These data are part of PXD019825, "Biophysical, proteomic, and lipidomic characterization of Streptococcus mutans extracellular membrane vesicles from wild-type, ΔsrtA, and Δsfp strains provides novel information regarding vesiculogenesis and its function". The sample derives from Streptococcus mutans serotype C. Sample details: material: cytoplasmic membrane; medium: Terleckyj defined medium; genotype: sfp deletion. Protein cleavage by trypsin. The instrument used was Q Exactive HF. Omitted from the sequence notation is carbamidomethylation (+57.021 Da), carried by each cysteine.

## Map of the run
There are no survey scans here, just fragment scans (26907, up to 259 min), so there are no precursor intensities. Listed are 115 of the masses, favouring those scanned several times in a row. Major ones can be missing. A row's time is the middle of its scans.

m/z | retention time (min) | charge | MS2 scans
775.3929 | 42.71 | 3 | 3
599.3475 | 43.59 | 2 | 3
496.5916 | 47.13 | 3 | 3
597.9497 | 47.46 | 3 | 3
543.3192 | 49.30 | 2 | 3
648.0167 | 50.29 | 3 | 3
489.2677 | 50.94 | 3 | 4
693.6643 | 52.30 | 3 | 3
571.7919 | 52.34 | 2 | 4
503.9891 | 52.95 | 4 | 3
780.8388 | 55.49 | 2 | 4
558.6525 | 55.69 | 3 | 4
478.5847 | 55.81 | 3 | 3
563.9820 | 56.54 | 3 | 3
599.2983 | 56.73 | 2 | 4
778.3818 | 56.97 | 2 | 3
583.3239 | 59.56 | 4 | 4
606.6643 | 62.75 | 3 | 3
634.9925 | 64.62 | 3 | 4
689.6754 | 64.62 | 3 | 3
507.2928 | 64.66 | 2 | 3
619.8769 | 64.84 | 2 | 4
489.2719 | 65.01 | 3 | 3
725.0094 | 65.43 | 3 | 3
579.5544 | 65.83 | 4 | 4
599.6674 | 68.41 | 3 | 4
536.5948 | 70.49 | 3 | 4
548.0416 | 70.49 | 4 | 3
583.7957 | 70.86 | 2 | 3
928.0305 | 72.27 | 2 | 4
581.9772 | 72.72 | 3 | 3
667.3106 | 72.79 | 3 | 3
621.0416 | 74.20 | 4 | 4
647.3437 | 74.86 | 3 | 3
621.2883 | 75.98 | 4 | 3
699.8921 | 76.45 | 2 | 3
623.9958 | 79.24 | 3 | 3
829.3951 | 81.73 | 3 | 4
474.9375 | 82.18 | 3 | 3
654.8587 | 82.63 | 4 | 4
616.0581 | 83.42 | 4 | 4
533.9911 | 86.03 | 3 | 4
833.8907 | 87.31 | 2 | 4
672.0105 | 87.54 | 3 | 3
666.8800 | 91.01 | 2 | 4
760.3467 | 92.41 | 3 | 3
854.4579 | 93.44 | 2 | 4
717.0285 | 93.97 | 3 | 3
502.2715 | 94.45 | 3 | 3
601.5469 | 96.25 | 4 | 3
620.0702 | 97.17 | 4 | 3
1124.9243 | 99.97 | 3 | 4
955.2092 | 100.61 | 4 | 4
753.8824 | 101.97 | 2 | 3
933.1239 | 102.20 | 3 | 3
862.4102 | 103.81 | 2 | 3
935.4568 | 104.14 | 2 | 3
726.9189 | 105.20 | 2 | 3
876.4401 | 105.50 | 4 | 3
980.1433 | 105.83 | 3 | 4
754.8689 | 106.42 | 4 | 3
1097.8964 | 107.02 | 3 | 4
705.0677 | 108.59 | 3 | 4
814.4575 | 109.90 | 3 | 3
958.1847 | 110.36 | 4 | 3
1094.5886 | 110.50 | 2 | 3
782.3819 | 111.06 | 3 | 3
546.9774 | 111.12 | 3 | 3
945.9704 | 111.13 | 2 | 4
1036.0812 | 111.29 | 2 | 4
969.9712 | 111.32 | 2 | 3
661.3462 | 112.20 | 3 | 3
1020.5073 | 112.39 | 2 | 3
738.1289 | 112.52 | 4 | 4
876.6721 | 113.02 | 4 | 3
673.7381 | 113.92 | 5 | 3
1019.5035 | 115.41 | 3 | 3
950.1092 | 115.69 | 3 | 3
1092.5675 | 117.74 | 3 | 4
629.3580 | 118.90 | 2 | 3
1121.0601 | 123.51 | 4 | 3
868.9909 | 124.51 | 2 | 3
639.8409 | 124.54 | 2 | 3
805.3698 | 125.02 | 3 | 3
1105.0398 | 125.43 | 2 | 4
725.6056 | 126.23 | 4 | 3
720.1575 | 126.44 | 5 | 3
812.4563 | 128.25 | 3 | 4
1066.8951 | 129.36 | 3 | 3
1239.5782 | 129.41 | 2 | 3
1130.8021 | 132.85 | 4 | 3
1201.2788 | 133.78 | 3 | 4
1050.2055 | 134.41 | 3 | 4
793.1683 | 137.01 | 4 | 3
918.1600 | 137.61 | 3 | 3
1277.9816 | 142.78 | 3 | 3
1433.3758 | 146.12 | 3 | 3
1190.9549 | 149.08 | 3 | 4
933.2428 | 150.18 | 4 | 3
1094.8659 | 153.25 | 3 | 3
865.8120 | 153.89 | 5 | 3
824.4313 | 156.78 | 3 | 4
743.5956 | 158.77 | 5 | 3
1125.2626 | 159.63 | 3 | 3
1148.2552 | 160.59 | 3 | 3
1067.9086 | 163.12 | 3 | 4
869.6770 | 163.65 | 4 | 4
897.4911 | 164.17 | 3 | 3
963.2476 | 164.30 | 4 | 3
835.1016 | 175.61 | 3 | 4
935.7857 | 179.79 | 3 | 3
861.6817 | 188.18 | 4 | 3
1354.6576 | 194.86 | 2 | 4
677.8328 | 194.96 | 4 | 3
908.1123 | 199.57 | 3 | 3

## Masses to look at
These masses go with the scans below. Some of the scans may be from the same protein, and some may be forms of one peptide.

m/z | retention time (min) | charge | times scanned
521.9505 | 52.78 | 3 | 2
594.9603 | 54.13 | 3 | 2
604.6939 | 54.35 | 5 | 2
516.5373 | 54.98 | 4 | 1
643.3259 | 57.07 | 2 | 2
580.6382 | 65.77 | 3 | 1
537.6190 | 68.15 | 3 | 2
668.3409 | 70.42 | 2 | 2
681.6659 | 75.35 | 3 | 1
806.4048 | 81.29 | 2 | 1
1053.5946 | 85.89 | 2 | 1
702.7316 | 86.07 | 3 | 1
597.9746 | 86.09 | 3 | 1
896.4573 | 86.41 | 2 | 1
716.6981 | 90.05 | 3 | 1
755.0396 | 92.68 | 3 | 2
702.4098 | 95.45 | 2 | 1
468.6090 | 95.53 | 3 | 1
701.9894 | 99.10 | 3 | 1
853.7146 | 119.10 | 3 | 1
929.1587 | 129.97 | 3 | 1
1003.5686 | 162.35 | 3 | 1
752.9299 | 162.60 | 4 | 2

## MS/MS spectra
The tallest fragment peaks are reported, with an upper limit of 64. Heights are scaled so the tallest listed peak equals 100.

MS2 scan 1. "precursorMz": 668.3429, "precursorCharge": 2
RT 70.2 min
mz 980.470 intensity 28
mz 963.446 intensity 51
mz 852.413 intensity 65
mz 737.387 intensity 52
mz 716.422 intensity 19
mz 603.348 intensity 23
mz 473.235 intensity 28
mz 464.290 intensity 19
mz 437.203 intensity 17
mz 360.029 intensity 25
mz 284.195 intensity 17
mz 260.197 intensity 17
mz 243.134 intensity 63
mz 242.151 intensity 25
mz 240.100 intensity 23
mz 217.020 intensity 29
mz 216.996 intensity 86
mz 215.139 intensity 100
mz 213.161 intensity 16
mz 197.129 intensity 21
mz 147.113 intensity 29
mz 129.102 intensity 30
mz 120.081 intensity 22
Fragment matches:
120.081	imm. F
129.102	y1-18
147.113	y1
215.139	a2
242.151	int. LQ
243.134	b2
260.197	y2
464.290	y4
737.387	y7
852.413	y8
963.446	y9-17
980.470	y9
Candidates: {"ELLQDGSEFGIK": "99%"}
From: Glucose-1-phosphate thymidylyltransferase (rmlA, P95778)

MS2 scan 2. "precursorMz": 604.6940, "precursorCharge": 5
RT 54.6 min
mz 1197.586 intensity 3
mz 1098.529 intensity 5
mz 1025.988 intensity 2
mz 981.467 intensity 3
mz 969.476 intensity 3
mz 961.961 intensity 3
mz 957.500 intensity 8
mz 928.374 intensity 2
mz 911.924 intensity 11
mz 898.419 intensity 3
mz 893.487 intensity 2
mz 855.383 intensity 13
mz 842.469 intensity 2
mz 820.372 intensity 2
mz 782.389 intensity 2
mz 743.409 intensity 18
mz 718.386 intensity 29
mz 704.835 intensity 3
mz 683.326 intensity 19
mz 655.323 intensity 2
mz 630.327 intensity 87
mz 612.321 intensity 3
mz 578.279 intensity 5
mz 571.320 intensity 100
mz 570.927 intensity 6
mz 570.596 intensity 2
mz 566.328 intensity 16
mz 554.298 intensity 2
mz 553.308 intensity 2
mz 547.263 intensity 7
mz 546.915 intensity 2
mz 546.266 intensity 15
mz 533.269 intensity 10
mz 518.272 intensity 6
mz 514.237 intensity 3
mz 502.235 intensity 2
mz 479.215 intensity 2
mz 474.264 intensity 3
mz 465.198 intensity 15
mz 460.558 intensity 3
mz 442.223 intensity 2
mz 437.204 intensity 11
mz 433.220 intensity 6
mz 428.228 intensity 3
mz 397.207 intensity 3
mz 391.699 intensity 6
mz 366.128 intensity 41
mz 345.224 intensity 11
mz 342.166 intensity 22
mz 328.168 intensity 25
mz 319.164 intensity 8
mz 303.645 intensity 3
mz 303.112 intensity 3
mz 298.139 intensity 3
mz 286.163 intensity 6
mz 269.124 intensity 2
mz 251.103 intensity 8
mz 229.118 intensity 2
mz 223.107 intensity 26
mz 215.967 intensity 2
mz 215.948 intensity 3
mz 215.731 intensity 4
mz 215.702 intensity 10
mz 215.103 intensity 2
Fragment matches:
229.118	int. VE
269.124	b2-17
286.163	y5(2+)
298.139	int. PEA
303.112	int. CAA
342.166	b5(2+)
345.224	y3
391.699	b6(2+)
397.207	int. PEAV
428.228	y7(2+)
433.220	b7-18(2+)
442.223	b7(2+)
474.264	y4
518.272	a4
546.266	b4
546.915	b13(3+)
553.308	y5-18
554.298	y5-17
570.596	b14(3+)
571.320	y5
683.326	b5
718.386	y6
782.389	b6
855.383	b14(2+)
911.924	b15(2+)
969.476	y8
1025.988	b17(2+)
1098.529	y9
1197.586	y10
Candidates: {"ERPYHVTICNHCAAIVENHFPEAVR": "99%"}
From: Isoleucine--tRNA ligase (ileS, Q8DVD3)

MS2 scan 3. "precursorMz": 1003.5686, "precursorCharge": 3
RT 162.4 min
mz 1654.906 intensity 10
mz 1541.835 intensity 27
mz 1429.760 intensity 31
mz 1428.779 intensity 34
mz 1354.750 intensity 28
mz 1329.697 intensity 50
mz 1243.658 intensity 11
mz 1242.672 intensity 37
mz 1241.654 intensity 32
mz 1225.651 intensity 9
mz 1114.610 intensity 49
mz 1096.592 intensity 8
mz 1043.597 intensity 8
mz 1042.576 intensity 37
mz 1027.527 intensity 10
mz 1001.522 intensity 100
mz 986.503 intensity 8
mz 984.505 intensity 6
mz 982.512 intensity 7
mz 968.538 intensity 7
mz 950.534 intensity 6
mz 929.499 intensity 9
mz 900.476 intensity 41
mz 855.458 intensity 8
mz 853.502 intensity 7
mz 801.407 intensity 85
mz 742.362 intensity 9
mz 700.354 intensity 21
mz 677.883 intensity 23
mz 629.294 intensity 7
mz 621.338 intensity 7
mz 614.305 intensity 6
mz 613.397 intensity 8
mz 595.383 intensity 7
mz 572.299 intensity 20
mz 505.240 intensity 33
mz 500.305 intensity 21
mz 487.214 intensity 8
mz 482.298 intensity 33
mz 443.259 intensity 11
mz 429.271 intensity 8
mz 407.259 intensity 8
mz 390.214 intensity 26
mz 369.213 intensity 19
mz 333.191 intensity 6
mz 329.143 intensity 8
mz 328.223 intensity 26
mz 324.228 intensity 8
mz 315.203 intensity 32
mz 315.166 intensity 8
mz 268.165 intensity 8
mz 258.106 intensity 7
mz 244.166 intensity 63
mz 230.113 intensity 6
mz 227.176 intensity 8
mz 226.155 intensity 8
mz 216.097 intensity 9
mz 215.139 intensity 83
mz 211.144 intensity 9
Fragment matches:
215.139	b2
216.097	int. SQ
226.155	y2-18
227.176	int. LL
244.166	y2
258.106	int. QE
315.166	int. SNI
315.203	y3
328.223	b3
329.143	int. EQA
429.271	b4
443.259	y4
482.298	b5-18
500.305	b5
572.299	y5
595.383	b6-18
613.397	b6
700.354	y6
801.407	y7
900.476	y8
929.499	b9
984.505	y9-17
1001.522	y9
1042.576	b10
1096.592	b11-17
1114.610	y10
1225.651	y11-17
1241.654	b12
1242.672	y11
1329.697	y12
1354.750	b13
1428.779	y13
1541.835	y14
1654.906	y15
Candidates: {"TLLTALDSNIAQLLIVSQLTVTQEQAPK": "99%"}
From: Isoleucine--tRNA ligase (ileS, Q8DVD3)
Probably mixed in: SAAEQIDYIEELVNKYPIITIEDAMDENDWDGWK (4+, m/z 1004.22): b3 230.113, y2 333.191, y3 390.214, b5 487.214, y4 505.240

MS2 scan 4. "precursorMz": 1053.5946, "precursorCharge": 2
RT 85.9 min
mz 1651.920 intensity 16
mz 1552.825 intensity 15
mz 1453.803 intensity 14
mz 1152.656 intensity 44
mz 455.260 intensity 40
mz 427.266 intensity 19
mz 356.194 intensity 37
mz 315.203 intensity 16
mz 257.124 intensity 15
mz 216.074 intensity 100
Fragment matches:
257.124	int. GAGA
315.203	y3
356.194	b5
427.266	a6
455.260	b6
1152.656	y12
1453.803	y15
1651.920	y17
Candidates: {"VGAGAVVVSDVPADVTVVGVPAK": "60%"}
From: Serine acetyltransferase (cysE, A0AAX1K2D5), if the peptide is right

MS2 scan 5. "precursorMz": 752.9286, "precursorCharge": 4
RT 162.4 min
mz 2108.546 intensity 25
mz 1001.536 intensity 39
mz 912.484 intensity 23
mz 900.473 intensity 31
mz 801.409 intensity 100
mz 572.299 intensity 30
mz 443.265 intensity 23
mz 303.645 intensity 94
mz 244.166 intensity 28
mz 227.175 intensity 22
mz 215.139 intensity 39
Same neutral mass as scan 3, at another charge and at about the same time. The peaks in common include scan 3's b2, y2, y4, y5, y7, y8 and y9.
Fragment matches:
215.139	b2
227.175	int. LL
244.166	y2
443.265	y4
572.299	y5
801.409	y7
900.473	y8
912.484	b9-17
1001.536	y9
Candidates: {"TLLTALDSNIAQLLIVSQLTVTQEQAPK": "90%"}
From: Isoleucine--tRNA ligase (ileS, Q8DVD3)

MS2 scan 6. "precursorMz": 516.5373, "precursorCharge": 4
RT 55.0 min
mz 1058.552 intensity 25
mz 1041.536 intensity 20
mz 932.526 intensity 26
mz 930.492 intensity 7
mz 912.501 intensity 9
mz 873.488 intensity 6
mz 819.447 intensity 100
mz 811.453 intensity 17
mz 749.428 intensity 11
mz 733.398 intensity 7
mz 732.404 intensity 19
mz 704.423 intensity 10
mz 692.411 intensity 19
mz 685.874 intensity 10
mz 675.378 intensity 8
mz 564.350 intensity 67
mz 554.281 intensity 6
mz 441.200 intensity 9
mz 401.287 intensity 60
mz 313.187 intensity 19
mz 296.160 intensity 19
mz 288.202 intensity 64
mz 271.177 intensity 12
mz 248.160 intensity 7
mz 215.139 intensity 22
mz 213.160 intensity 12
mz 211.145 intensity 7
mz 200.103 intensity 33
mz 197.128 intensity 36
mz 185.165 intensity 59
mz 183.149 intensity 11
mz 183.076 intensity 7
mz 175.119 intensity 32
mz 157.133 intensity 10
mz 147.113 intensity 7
Fragment matches:
175.119	y1
183.149	int. PL-28
200.103	int. AQ
211.145	int. PL
215.139	a2
271.177	y2-17
288.202	y2
296.160	b3-18
313.187	int. LAQ
401.287	y3
564.350	y4
675.378	y5-17
692.411	y5
732.404	y6-17
749.428	y6
811.453	y13(2+)
912.501	y7
1041.536	y8
Candidates: {"ELAQPLKKNEYGQYLLR": "99%"}
From: Glucose-1-phosphate thymidylyltransferase (rmlA, P95778)

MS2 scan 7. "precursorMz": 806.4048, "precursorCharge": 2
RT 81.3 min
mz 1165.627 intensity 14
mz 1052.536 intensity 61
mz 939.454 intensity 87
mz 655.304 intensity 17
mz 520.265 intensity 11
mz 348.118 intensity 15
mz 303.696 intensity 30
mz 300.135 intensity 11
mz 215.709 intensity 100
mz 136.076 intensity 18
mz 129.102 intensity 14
Fragment matches:
136.076	imm. Y
300.135	b3-18
655.304	y5
939.454	y8
1052.536	y9
1165.627	y10
Candidates: {"VSMEILGQVSETYR": "90%"}
From: Isoleucine--tRNA ligase (ileS, Q8DVD3)

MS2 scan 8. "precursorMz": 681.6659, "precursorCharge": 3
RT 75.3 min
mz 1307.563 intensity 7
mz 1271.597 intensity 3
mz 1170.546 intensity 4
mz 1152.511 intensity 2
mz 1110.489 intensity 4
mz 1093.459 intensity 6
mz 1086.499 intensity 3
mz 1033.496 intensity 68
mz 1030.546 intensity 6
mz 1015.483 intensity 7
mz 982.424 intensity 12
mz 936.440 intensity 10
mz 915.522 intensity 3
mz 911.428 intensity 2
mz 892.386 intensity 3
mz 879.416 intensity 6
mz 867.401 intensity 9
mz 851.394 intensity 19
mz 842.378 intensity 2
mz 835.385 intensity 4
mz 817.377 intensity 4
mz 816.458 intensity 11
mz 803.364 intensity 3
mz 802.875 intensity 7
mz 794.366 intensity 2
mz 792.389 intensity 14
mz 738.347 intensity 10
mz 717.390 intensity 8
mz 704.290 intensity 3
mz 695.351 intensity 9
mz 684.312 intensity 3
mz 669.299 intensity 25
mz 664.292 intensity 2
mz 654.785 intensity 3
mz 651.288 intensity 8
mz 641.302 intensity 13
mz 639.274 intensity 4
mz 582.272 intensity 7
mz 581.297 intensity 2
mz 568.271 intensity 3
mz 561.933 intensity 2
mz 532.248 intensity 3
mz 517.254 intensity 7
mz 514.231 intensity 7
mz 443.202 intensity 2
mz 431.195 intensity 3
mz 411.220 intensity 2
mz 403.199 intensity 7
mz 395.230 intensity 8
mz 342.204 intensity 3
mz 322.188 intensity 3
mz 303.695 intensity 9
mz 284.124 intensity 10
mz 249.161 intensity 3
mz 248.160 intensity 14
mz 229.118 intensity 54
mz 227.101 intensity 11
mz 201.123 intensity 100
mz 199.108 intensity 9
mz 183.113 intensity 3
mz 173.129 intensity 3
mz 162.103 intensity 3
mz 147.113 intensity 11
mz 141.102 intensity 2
Fragment matches:
147.113	y1
199.108	int. PE-28
201.123	a2
227.101	int. PE
229.118	b2
248.160	y2
284.124	int. PEG
342.204	b3
395.230	y3
431.195	int. PEGF
443.202	int. GFTH
517.254	y10(2+)
581.297	y5
669.299	int. PEGFTH
738.347	y14(2+)
792.389	y7
794.366	y15-17(2+)
802.875	y15(2+)
842.378	y16-18(2+)
851.394	y16(2+)
879.416	y8
936.440	y9
1015.483	y10-18
1033.496	y10
1170.546	y11
1271.597	y12
Candidates: {"DLLPEGFTHPGSPNGEFTK": "99%"}
From: Isoleucine--tRNA ligase (ileS, Q8DVD3)
Probably mixed in: EEGKDYIVQDGDIMEFR (3+, m/z 681.98): y2 322.188, y4 582.272, y5 695.351, b7 835.385, y7 867.401, y8 982.424, y9 1110.489

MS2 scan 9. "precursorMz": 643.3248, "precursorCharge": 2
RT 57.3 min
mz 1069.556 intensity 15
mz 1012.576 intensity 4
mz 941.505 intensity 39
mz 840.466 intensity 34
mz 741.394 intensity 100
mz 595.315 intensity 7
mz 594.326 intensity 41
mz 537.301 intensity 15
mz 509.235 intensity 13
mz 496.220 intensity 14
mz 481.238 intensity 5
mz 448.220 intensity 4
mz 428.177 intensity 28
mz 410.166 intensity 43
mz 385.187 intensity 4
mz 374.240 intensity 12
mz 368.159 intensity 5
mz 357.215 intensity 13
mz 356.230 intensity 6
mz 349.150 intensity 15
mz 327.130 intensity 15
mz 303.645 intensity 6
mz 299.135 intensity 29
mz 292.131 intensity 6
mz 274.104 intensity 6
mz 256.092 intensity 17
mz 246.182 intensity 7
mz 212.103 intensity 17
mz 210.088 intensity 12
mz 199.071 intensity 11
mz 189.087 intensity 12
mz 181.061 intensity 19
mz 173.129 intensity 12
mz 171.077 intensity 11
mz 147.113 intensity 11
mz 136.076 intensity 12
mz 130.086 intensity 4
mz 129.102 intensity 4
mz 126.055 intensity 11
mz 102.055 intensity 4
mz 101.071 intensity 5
Fragment matches:
101.071	imm. Q
102.055	a1
129.102	y1-18
130.086	y1-17
136.076	imm. Y
147.113	y1
189.087	a2
199.071	b2-18
246.182	y2
256.092	b3-18
274.104	b3
292.131	int. YQ
327.130	b4-18
349.150	int. GYQ
356.230	y3-18
357.215	y3-17
368.159	int. FGY
374.240	y3
428.177	b5-18
448.220	int. GYQV
496.220	int. FGYQ
537.301	y4
594.326	y5
741.394	y6
840.466	y7
941.505	y8
1069.556	y10
Candidates: {"ESGATVFGYQVK": "99%"}
From: Glucose-1-phosphate thymidylyltransferase (rmlA, P95778)

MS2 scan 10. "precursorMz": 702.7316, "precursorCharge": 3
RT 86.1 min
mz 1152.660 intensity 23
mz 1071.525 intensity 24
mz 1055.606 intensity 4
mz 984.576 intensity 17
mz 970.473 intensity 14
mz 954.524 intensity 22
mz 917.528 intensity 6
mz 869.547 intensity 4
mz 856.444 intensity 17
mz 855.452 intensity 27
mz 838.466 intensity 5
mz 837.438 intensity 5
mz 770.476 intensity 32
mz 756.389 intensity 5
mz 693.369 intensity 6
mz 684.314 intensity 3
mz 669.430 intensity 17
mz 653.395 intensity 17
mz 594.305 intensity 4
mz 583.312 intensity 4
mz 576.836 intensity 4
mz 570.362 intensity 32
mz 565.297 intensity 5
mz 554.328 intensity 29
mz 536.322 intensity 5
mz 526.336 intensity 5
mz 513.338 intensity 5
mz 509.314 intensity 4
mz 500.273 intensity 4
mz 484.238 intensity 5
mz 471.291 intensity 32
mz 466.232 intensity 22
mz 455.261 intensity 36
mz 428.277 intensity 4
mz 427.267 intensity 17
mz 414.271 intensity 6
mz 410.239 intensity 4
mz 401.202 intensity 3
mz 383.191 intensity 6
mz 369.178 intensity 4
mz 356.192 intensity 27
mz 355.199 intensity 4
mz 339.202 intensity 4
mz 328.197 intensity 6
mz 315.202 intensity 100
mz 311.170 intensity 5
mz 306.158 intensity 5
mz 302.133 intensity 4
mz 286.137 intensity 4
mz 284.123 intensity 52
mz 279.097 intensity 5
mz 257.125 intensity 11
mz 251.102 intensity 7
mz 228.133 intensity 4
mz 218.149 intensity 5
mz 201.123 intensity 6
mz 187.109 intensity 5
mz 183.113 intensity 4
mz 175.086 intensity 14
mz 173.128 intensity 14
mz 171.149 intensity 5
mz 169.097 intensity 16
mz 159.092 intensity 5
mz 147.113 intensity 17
Fragment matches:
147.113	y1
169.097	int. PA
187.109	int. VS
201.123	y2-17
218.149	y2
228.133	b3
257.125	int. GAGA
284.123	int. PAD
286.137	int. ADV
302.133	int. VSD
315.202	y3
328.197	a5
356.192	b5
383.191	int. DVPA
401.202	int. VVSD
414.271	y4
427.267	a6
455.261	b6
471.291	y5
484.238	int. PADVT
526.336	a7
536.322	b7-18
554.328	b7
570.362	y6
576.836	y12(2+)
653.395	b8
669.430	y7
770.476	y8
837.438	b10-18
855.452	b10
869.547	y9
954.524	b11
984.576	y10
1055.606	y11
1152.660	y12
Candidates: {"VGAGAVVVSDVPADVTVVGVPAK": "99%"}
From: Serine acetyltransferase (cysE, A0AAX1K2D5)

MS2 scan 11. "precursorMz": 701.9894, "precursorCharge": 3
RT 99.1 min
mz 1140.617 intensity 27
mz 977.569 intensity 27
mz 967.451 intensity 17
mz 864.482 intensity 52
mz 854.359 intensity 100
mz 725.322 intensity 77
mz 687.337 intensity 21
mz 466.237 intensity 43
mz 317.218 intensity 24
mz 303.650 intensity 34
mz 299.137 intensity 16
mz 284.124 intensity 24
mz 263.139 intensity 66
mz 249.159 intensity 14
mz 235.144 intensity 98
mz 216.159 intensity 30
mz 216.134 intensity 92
Fragment matches:
284.124	int. PAD
466.237	y3
725.322	y6
854.359	y7
967.451	y8
Candidates: {"EDLGYPADLYLEGSDQYR": "60%"}
From: Isoleucine--tRNA ligase (ileS, Q8DVD3), if the peptide is right

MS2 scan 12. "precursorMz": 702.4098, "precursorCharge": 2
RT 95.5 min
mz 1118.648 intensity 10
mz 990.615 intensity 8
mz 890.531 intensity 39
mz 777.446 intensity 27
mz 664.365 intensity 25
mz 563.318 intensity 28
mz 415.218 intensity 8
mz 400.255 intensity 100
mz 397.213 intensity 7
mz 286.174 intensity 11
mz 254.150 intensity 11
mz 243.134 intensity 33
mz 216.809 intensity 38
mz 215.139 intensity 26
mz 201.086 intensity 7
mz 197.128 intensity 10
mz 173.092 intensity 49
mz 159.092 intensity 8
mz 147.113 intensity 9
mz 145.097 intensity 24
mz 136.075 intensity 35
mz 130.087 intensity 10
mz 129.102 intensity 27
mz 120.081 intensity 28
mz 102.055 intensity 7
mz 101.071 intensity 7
Fragment matches:
102.055	imm. E
129.102	y1-18
130.087	y1-17
136.075	imm. Y
145.097	a2
147.113	y1
173.092	b2
197.128	int. LT-18
215.139	int. LT
243.134	int. LE
254.150	int. PGV
286.174	b3
397.213	b4-18
400.255	y4
415.218	b4
563.318	y5
664.365	y6
777.446	y7
890.531	y8
1118.648	y10
Candidates: {"TALEVLLTYPGVK": "99%"}
From: Serine acetyltransferase (cysE, A0AAX1K2D5)

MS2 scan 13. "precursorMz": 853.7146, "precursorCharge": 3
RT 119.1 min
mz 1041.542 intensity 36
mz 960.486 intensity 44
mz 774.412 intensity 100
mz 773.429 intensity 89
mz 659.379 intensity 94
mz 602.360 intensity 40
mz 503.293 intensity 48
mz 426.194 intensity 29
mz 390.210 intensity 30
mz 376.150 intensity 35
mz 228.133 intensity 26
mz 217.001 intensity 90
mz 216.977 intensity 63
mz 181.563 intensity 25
Fragment matches:
228.133	int. LN
376.150	int. DIM[Oxidation]
390.210	y3
503.293	y4
602.360	y5
659.379	y6
774.412	y7
960.486	y8
Candidates: {"ENDIM[Oxidation]DVWFDSGSSWN[Deamidated]GVLNTR": "65%", "ENDIM[Oxidation]DVWFDSGSSWNGVLNTR selected as M+1": "25%"}
Deamidation and a 13C precursor both add about 1 Da.
From: Isoleucine--tRNA ligase (ileS, Q8DVD3)

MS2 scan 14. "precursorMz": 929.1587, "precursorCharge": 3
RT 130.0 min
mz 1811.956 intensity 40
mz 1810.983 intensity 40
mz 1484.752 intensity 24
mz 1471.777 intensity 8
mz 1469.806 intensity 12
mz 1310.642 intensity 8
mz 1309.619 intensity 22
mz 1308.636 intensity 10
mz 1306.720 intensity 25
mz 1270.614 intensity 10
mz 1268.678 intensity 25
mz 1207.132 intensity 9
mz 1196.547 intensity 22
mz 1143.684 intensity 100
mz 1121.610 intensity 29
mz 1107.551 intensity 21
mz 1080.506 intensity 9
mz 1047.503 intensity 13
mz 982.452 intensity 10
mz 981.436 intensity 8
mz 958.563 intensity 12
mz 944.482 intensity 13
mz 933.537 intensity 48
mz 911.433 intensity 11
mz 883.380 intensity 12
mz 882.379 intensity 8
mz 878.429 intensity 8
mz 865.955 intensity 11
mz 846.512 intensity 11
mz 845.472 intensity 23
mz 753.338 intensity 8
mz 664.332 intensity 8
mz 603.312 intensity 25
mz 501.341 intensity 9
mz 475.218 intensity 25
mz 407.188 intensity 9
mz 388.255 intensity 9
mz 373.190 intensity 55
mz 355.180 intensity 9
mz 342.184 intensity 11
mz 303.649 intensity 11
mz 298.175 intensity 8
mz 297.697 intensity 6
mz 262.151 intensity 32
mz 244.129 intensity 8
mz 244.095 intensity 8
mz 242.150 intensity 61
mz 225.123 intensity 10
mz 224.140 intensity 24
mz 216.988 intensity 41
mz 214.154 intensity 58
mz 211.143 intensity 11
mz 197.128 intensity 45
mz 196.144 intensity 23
Fragment matches:
197.128	int. PV
211.143	int. PL
214.154	a2
224.140	b2-18
225.123	b2-17
242.150	b2
244.129	int. DK
298.175	int. PLS
342.184	int. LMP
355.180	b3-18
373.190	b3
388.255	y4
475.218	int. PVYD
501.341	y5
603.312	int. PVYDK
846.512	y8
933.537	y9
1143.684	y11
1469.806	y13
1810.983	y16
Candidates: {"QLMPVYDKPMIYYPLSTLMLAGIK": "90%"}
From: Glucose-1-phosphate thymidylyltransferase (rmlA, P95778)

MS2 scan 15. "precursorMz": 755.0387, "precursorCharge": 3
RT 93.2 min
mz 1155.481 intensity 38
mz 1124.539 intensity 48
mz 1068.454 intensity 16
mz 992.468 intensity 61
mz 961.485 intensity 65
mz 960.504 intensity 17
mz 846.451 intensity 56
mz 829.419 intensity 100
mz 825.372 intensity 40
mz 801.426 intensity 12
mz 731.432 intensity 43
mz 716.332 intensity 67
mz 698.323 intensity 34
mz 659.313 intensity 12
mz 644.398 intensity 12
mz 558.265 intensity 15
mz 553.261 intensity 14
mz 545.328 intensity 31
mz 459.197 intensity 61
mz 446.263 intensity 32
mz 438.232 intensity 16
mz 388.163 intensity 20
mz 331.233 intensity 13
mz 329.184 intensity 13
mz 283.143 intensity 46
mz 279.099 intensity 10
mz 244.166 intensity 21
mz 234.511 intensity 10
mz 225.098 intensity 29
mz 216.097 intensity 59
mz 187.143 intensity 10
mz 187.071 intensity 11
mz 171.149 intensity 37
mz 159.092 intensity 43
Fragment matches:
225.098	b2
279.099	int. YD
329.184	int. AVTG
331.233	y3
388.163	b3
446.263	y4
459.197	b4
545.328	y5
558.265	b5
644.398	y6
659.313	b6
698.323	b7-18
716.332	b7
731.432	y7
801.426	a8
829.419	b8
846.451	y8
961.485	y9
992.468	b9
1124.539	y10
Candidates: {"SHYAVTGLYFYDN[Deamidated]SVVDIAK": "99%"}
From: Glucose-1-phosphate thymidylyltransferase (rmlA, P95778)

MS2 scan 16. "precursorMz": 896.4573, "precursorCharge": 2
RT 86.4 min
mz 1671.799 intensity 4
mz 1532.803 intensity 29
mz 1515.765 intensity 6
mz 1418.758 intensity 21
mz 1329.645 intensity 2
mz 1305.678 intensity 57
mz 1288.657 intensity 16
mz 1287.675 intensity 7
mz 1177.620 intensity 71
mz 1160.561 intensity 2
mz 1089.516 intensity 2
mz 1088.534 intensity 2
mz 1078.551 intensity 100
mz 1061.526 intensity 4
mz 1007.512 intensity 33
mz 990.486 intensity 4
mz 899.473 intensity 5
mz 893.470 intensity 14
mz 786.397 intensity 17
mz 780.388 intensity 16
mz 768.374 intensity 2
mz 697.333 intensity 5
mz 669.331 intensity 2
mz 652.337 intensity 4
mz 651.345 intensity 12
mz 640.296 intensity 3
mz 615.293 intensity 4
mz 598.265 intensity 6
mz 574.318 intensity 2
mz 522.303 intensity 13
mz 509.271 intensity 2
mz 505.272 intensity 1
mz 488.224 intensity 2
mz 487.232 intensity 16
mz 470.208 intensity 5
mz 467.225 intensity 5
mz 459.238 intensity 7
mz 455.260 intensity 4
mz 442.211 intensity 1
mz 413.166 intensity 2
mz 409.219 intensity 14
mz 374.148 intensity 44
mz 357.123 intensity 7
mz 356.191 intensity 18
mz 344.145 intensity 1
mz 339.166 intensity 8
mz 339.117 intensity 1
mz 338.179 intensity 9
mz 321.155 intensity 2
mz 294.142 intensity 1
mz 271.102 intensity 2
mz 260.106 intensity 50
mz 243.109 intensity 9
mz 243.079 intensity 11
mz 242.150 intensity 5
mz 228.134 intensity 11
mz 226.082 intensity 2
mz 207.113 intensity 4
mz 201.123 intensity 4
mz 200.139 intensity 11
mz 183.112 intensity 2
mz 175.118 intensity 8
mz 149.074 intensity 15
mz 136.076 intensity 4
Fragment matches:
136.076	imm. Y
175.118	y1
200.139	int. NL-28
228.134	int. NL
242.150	int. LQ
243.079	b2-17
243.109	int. QN
260.106	b2
321.155	y2-17
338.179	y2
356.191	int. QNL
357.123	b3-17
374.148	b3
409.219	y3
455.260	int. NLQV
459.238	a4
470.208	b4-17
487.232	b4
505.272	y4-17
522.303	y4
598.265	b5-17
615.293	b5
651.345	y5
697.333	b6-17
768.374	b7-17
780.388	y6
893.470	y7
990.486	y8-17
1007.512	y8
1061.526	y9-17
1078.551	y9
1177.620	y10
1287.675	y11-18
1288.657	y11-17
1305.678	y11
1418.758	y12
1515.765	y13-17
1532.803	y13
Candidates: {"MQNLQVANLEEIAYR": "99%"}
From: Glucose-1-phosphate thymidylyltransferase (rmlA, P95778)

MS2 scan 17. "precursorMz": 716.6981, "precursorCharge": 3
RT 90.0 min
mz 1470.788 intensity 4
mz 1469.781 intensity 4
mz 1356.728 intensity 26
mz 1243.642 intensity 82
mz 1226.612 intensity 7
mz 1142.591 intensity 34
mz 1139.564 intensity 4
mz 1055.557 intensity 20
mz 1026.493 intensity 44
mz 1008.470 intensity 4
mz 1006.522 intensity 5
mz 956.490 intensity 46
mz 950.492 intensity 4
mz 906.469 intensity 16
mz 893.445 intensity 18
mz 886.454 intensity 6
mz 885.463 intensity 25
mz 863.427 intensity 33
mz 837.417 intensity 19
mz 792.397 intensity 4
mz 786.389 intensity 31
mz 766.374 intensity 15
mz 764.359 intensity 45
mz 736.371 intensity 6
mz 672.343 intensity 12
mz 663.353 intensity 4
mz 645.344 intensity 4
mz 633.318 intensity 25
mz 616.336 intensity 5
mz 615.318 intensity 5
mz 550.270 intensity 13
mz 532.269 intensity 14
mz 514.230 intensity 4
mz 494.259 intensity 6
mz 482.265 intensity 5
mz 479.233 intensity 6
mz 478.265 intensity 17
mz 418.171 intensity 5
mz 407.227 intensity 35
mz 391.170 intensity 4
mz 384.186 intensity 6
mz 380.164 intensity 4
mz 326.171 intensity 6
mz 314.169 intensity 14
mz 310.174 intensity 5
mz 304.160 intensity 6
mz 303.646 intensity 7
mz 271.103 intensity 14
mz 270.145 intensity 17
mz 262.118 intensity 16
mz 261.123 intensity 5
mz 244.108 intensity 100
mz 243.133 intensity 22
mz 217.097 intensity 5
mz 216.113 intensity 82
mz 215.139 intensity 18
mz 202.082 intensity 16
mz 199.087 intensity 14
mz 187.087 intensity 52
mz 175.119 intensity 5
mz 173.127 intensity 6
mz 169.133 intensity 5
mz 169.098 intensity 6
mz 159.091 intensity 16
Fragment matches:
159.091	imm. W
169.098	int. AP
202.082	int. NS
215.139	int. IT
216.113	a2
244.108	b2
261.123	int. PY
262.118	int. FN
310.174	y2
380.164	int. NGHA
391.170	b3
407.227	y3
478.265	y4
615.318	y5
672.343	y6
786.389	y7
885.463	y8
956.490	y9
1055.557	y10
1142.591	y11
1226.612	y12-17
1243.642	y12
1356.728	y13
Candidates: {"GWFNSSLITSVAVNGHAPYK": "99%"}
From: Isoleucine--tRNA ligase (ileS, Q8DVD3)

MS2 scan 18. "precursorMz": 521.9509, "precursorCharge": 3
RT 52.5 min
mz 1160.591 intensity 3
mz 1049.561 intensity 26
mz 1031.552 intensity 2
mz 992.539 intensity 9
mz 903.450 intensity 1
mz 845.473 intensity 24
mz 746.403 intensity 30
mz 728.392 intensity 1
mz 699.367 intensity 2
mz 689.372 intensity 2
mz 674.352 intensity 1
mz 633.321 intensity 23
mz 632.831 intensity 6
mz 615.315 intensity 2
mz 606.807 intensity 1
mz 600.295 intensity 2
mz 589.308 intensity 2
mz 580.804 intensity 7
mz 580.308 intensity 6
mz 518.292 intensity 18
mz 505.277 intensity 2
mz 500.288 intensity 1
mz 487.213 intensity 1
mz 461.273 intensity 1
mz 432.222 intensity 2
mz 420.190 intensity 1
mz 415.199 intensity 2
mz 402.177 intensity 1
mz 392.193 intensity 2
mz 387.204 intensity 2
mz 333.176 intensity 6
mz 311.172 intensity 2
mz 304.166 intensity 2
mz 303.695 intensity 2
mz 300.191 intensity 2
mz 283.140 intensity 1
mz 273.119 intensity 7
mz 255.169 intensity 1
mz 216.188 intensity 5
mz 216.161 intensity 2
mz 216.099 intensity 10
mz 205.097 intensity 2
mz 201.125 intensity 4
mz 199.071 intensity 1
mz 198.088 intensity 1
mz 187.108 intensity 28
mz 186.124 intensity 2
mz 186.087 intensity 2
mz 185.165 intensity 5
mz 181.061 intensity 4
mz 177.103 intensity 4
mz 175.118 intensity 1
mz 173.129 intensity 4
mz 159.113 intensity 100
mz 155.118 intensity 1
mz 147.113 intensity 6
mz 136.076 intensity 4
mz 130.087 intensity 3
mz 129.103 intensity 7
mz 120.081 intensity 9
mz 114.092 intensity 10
Fragment matches:
120.081	imm. F
129.103	y1-18
130.087	y1-17
147.113	y1
159.113	a2
173.129	int. LS-28
177.103	int. GF-28
186.087	int. QG
186.124	int. GK
187.108	b2
198.088	int. SQ-18
201.125	int. LS
205.097	int. GF
216.099	int. SQ
273.119	int. SQG
300.191	b3
304.166	int. GFV
333.176	y3
420.190	int. SQGF
432.222	int. QGFV
461.273	y4
500.288	y5-18
518.292	y5
580.308	y11-18(2+)
580.804	y11-17(2+)
589.308	y11(2+)
615.315	y6-18
632.831	y12(2+)
633.321	y6
689.372	y13(2+)
728.392	y7-18
746.403	y7
845.473	y8
992.539	y9
1031.552	y10-18
1049.561	y10
1160.591	y11-17
Candidates: {"SVLSQGFVLDGKGEK": "99%"}
From: Isoleucine--tRNA ligase (ileS, Q8DVD3)

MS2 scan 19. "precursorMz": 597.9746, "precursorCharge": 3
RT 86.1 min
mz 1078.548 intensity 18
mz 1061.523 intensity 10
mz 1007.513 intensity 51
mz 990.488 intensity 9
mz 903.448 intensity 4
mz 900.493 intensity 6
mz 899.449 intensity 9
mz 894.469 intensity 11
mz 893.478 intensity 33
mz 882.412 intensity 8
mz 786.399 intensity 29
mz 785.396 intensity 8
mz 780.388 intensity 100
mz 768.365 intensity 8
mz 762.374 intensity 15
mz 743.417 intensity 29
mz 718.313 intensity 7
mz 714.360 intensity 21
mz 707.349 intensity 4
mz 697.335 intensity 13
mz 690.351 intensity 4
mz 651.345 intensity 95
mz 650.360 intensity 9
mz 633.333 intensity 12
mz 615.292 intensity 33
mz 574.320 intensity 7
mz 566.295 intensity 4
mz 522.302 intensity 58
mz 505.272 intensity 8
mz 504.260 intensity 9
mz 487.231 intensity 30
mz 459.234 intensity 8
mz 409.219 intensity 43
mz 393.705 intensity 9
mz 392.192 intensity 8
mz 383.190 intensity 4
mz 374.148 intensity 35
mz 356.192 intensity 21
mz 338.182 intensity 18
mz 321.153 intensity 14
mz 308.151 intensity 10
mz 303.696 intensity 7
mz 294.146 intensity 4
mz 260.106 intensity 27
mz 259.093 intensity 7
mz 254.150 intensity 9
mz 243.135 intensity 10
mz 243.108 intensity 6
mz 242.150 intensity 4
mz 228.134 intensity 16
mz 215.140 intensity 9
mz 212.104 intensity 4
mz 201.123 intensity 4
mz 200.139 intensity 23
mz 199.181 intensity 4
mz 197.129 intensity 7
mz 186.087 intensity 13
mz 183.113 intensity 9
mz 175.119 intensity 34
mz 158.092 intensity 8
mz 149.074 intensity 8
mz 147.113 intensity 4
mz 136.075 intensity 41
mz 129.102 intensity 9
Same neutral mass as scan 16, in a different charge state and at about the same time. Recurring here: that scan's y2, y3, y4, y5, y6, y7, y8 and y9.
Fragment matches:
136.075	imm. Y
158.092	y1-17
175.119	y1
186.087	int. AN
200.139	int. NL-28
215.140	int. LE-28
228.134	int. NL
242.150	int. LQ
243.108	int. QN
243.135	int. LE
259.093	int. EE
260.106	b2
321.153	y2-17
338.182	y2
356.192	int. QNL
374.148	b3
392.192	y3-17
409.219	y3
459.234	a4
487.231	b4
504.260	y8(2+)
505.272	y4-17
522.302	y4
615.292	b5
633.333	y5-18
651.345	y5
697.335	b6-17
714.360	b6
762.374	y6-18
768.365	b7-17
780.388	y6
785.396	b7
882.412	b8-17
893.478	y7
990.488	y8-17
1007.513	y8
1061.523	y9-17
1078.548	y9
Candidates: {"MQNLQVANLEEIAYR": "99%"}
From: Glucose-1-phosphate thymidylyltransferase (rmlA, P95778)

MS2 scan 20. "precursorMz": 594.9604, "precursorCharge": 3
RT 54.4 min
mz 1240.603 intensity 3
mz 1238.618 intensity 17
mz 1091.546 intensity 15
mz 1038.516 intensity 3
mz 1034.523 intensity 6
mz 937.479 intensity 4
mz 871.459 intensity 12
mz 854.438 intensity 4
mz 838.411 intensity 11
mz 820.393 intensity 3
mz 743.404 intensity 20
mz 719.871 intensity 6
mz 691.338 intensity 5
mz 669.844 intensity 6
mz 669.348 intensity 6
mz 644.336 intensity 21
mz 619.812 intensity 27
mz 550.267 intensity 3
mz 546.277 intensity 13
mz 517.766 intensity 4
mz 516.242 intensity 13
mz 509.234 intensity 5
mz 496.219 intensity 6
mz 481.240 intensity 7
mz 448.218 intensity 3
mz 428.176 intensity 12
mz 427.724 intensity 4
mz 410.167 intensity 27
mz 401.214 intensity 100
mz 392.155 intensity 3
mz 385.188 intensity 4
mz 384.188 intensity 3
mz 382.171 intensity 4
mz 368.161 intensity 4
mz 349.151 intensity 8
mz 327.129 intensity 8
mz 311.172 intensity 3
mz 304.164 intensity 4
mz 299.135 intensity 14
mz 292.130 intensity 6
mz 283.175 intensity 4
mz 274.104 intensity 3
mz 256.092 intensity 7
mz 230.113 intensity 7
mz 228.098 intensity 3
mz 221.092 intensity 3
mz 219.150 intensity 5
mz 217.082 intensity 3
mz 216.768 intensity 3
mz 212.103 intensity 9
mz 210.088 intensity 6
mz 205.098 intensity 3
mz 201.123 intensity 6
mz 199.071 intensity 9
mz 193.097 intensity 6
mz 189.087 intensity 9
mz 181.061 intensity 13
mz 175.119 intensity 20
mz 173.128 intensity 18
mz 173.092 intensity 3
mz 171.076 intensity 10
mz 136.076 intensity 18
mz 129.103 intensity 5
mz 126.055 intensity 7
Against scan 9, this peptide measures about 497.22 Da heavier. Shared peaks include that scan's b3. Shifted by that mass: scan 9's y1 to 644.336 (y5 here), y2 to 743.404 (y6 here), y3 to 871.459 (y7 here), y4 to 1034.523 (y8 here), y5 to 1091.546 (y9 here).
Fragment matches:
136.076	imm. Y
173.092	int. AT
173.128	int. TV-28
175.119	y1
189.087	a2
193.097	int. GY-28
199.071	b2-18
201.123	int. TV
205.098	int. FG
212.103	int. GAT-18
217.082	b2
221.092	int. GY
230.113	int. GAT
256.092	b3-18
274.104	b3
292.130	int. YQ
304.164	y2
327.129	b4-18
349.151	int. GYQ
368.161	int. FGY
384.188	y3-17
401.214	y3
427.724	y7-17(2+)
428.176	b5-18
448.218	int. GYQV
496.219	int. FGYQ
516.242	y4
517.766	y8(2+)
546.277	y9(2+)
619.812	y10(2+)
644.336	y5
669.348	y11(2+)
669.844	y11(2+) M+1
719.871	y12(2+)
743.404	y6
854.438	y7-17
871.459	y7
1034.523	y8
1091.546	y9
1238.618	y10
Candidates: {"ESGATVFGYQVKDPER": "99%"}
From: Glucose-1-phosphate thymidylyltransferase (rmlA, P95778)

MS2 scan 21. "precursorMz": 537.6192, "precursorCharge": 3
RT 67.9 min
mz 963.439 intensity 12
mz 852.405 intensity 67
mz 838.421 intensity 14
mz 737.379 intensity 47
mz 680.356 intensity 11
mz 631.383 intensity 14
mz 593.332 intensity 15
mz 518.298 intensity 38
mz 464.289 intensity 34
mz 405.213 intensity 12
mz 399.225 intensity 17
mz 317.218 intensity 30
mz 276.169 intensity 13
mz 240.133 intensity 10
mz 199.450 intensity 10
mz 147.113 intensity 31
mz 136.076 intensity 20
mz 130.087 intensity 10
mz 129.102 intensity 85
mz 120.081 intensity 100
Against scan 1, this peptide measures about 275.16 Da heavier. Shared peaks include scan 1's y1, y4, y7 and y8. Shifted by that mass: that scan's b2 to 518.298 (b4 here).
Fragment matches:
120.081	imm. F
129.102	y1-18
130.087	y1-17
147.113	y1
276.169	b2
317.218	y3
405.213	b3
464.289	y4
518.298	b4
593.332	y5
631.383	b5
680.356	y6
737.379	y7
852.405	y8
963.439	y9-17
Candidates: {"FKELLQDGSEFGIK": "99%"}
From: Glucose-1-phosphate thymidylyltransferase (rmlA, P95778)

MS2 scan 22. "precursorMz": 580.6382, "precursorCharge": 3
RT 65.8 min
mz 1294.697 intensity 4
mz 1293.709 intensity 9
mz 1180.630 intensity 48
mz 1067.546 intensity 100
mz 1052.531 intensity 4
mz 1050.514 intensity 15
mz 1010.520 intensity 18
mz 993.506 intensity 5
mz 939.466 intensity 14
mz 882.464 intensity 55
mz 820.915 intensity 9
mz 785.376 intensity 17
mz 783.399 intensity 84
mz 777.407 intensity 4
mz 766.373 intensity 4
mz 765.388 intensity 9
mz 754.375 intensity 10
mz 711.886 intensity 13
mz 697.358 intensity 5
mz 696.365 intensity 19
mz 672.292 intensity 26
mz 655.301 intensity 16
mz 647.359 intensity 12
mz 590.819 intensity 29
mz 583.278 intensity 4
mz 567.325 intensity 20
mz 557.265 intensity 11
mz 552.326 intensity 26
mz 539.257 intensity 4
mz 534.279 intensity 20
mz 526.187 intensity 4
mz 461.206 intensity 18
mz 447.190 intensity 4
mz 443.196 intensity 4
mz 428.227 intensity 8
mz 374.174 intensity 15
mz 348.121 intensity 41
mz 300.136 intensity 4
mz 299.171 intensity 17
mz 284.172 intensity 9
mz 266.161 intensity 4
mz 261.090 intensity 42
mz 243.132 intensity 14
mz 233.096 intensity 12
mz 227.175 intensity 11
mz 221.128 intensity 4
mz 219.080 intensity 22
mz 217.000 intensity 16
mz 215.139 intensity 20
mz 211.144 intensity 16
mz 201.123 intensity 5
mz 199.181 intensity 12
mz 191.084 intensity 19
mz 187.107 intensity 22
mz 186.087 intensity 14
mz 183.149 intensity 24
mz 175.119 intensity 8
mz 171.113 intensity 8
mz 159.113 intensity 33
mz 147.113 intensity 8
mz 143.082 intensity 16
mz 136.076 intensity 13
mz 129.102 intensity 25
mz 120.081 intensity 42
Compared with scan 7, the neutral mass is about 128.10 Da heavier. Moved by the same mass: scan 7's y5 to 783.399 (y6 here), y8 to 1067.546 (y9 here), y9 to 1180.630 (y10 here), y10 to 1293.709 (y11 here).
Fragment matches:
129.102	y1-18
136.076	imm. Y
147.113	y1
159.113	a2
171.113	int. LG
186.087	int. GQ
187.107	b2
191.084	int. SM-28
199.181	int. IL-28
215.139	int. EI-28
219.080	int. SM
227.175	int. IL
233.096	int. ME-28
243.132	int. EI
261.090	int. ME
284.172	y4(2+)
299.171	int. LGQ
300.136	b3-18
348.121	int. SME
374.174	int. MEI
447.190	b4
461.206	int. SMEI
534.279	y9(2+)
567.325	y4
590.819	y10(2+)
647.359	y11(2+)
696.365	y5
711.886	y12(2+)
765.388	y6-18
766.373	y6-17
777.407	y13(2+)
783.399	y6
820.915	y14(2+)
882.464	y7
993.506	y8-17
1010.520	y8
1050.514	y9-17
1067.546	y9
1180.630	y10
1293.709	y11
Candidates: {"VSMEILGQVSETYRK": "99%"}
From: Isoleucine--tRNA ligase (ileS, Q8DVD3)
Probably mixed in: LPIGYTKPDSPTFIIDESGHK (4+, m/z 579.56): b2 211.144, y4 428.227, y5 557.265, y6 672.292, y7 785.376

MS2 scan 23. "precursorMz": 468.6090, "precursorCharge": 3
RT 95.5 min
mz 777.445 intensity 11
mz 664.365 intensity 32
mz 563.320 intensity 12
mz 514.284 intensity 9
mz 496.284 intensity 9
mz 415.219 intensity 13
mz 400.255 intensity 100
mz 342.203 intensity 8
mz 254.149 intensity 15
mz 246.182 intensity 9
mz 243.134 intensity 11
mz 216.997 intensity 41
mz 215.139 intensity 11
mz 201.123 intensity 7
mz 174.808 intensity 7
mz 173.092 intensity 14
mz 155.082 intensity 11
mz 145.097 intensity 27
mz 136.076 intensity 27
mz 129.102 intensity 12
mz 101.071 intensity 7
Same neutral mass as scan 12, at another charge and at about the same time. The peaks in common include scan 12's b2, b4, y4, y5, y6 and y7.
Fragment matches:
129.102	y1-18
136.076	imm. Y
145.097	a2
155.082	b2-18
173.092	b2
215.139	int. LT
243.134	int. LE
246.182	y2
254.149	int. PGV
342.203	int. LEV
400.255	y4
415.219	b4
496.284	b5-18
514.284	b5
563.320	y5
664.365	y6
777.445	y7
Candidates: {"TALEVLLTYPGVK": "99%"}
From: Serine acetyltransferase (cysE, A0AAX1K2D5)

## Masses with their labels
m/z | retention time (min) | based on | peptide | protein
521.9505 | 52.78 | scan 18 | SVLSQGFVLDGKGEK | ileS
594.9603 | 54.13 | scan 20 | ESGATVFGYQVKDPER | rmlA
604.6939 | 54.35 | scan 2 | ERPYHVTICNHCAAIVENHFPEAVR | ileS
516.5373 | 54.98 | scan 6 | ELAQPLKKNEYGQYLLR | rmlA
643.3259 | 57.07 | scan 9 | ESGATVFGYQVK | rmlA
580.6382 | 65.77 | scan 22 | VSMEILGQVSETYRK | ileS
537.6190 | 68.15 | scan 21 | FKELLQDGSEFGIK | rmlA
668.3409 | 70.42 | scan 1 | ELLQDGSEFGIK | rmlA
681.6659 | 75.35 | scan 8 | DLLPEGFTHPGSPNGEFTK | ileS
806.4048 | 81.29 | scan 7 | VSMEILGQVSETYR | ileS
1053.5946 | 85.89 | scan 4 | VGAGAVVVSDVPADVTVVGVPAK (uncertain) | cysE, if the peptide is right
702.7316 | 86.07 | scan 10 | VGAGAVVVSDVPADVTVVGVPAK | cysE
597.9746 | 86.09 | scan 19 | MQNLQVANLEEIAYR | rmlA
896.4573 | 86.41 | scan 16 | MQNLQVANLEEIAYR | rmlA
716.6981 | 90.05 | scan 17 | GWFNSSLITSVAVNGHAPYK | ileS
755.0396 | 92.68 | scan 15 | SHYAVTGLYFYDN[Deamidated]SVVDIAK | rmlA
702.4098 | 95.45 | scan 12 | TALEVLLTYPGVK | cysE
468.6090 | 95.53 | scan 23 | TALEVLLTYPGVK | cysE
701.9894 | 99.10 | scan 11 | EDLGYPADLYLEGSDQYR (uncertain) | ileS, if the peptide is right
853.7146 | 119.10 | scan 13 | ENDIM[Oxidation]DVWFDSGSSWN[Deamidated]GVLNTR (uncertain) | ileS
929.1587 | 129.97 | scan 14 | QLMPVYDKPMIYYPLSTLMLAGIK | rmlA
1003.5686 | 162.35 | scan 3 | TLLTALDSNIAQLLIVSQLTVTQEQAPK | ileS
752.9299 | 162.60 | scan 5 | TLLTALDSNIAQLLIVSQLTVTQEQAPK | ileS

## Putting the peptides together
- Scans 1, 6, 9, 14, 15, 16, 19, 20 and 21: 8 peptides of Glucose-1-phosphate thymidylyltransferase (rmlA, P95778). These scans cover residues 24-47, 61-74, 127-142, 166-185, 243-257 and 268-284 of its 289 residues.
- Scans 2, 3, 5, 7, 8, 13, 17, 18 and 22: 8 peptides of Isoleucine--tRNA ligase (ileS, Q8DVD3). These scans cover residues 502-542, 561-595, 633-647, 841-868 and 900-924 of its 930 residues. Scan 11 may belong here too.
- Scans 10, 12 and 23: 2 peptides of Serine acetyltransferase (cysE, A0AAX1K2D5). These scans cover residues 20-32 and 143-165 of its 205 residues. Scan 4 may belong here too.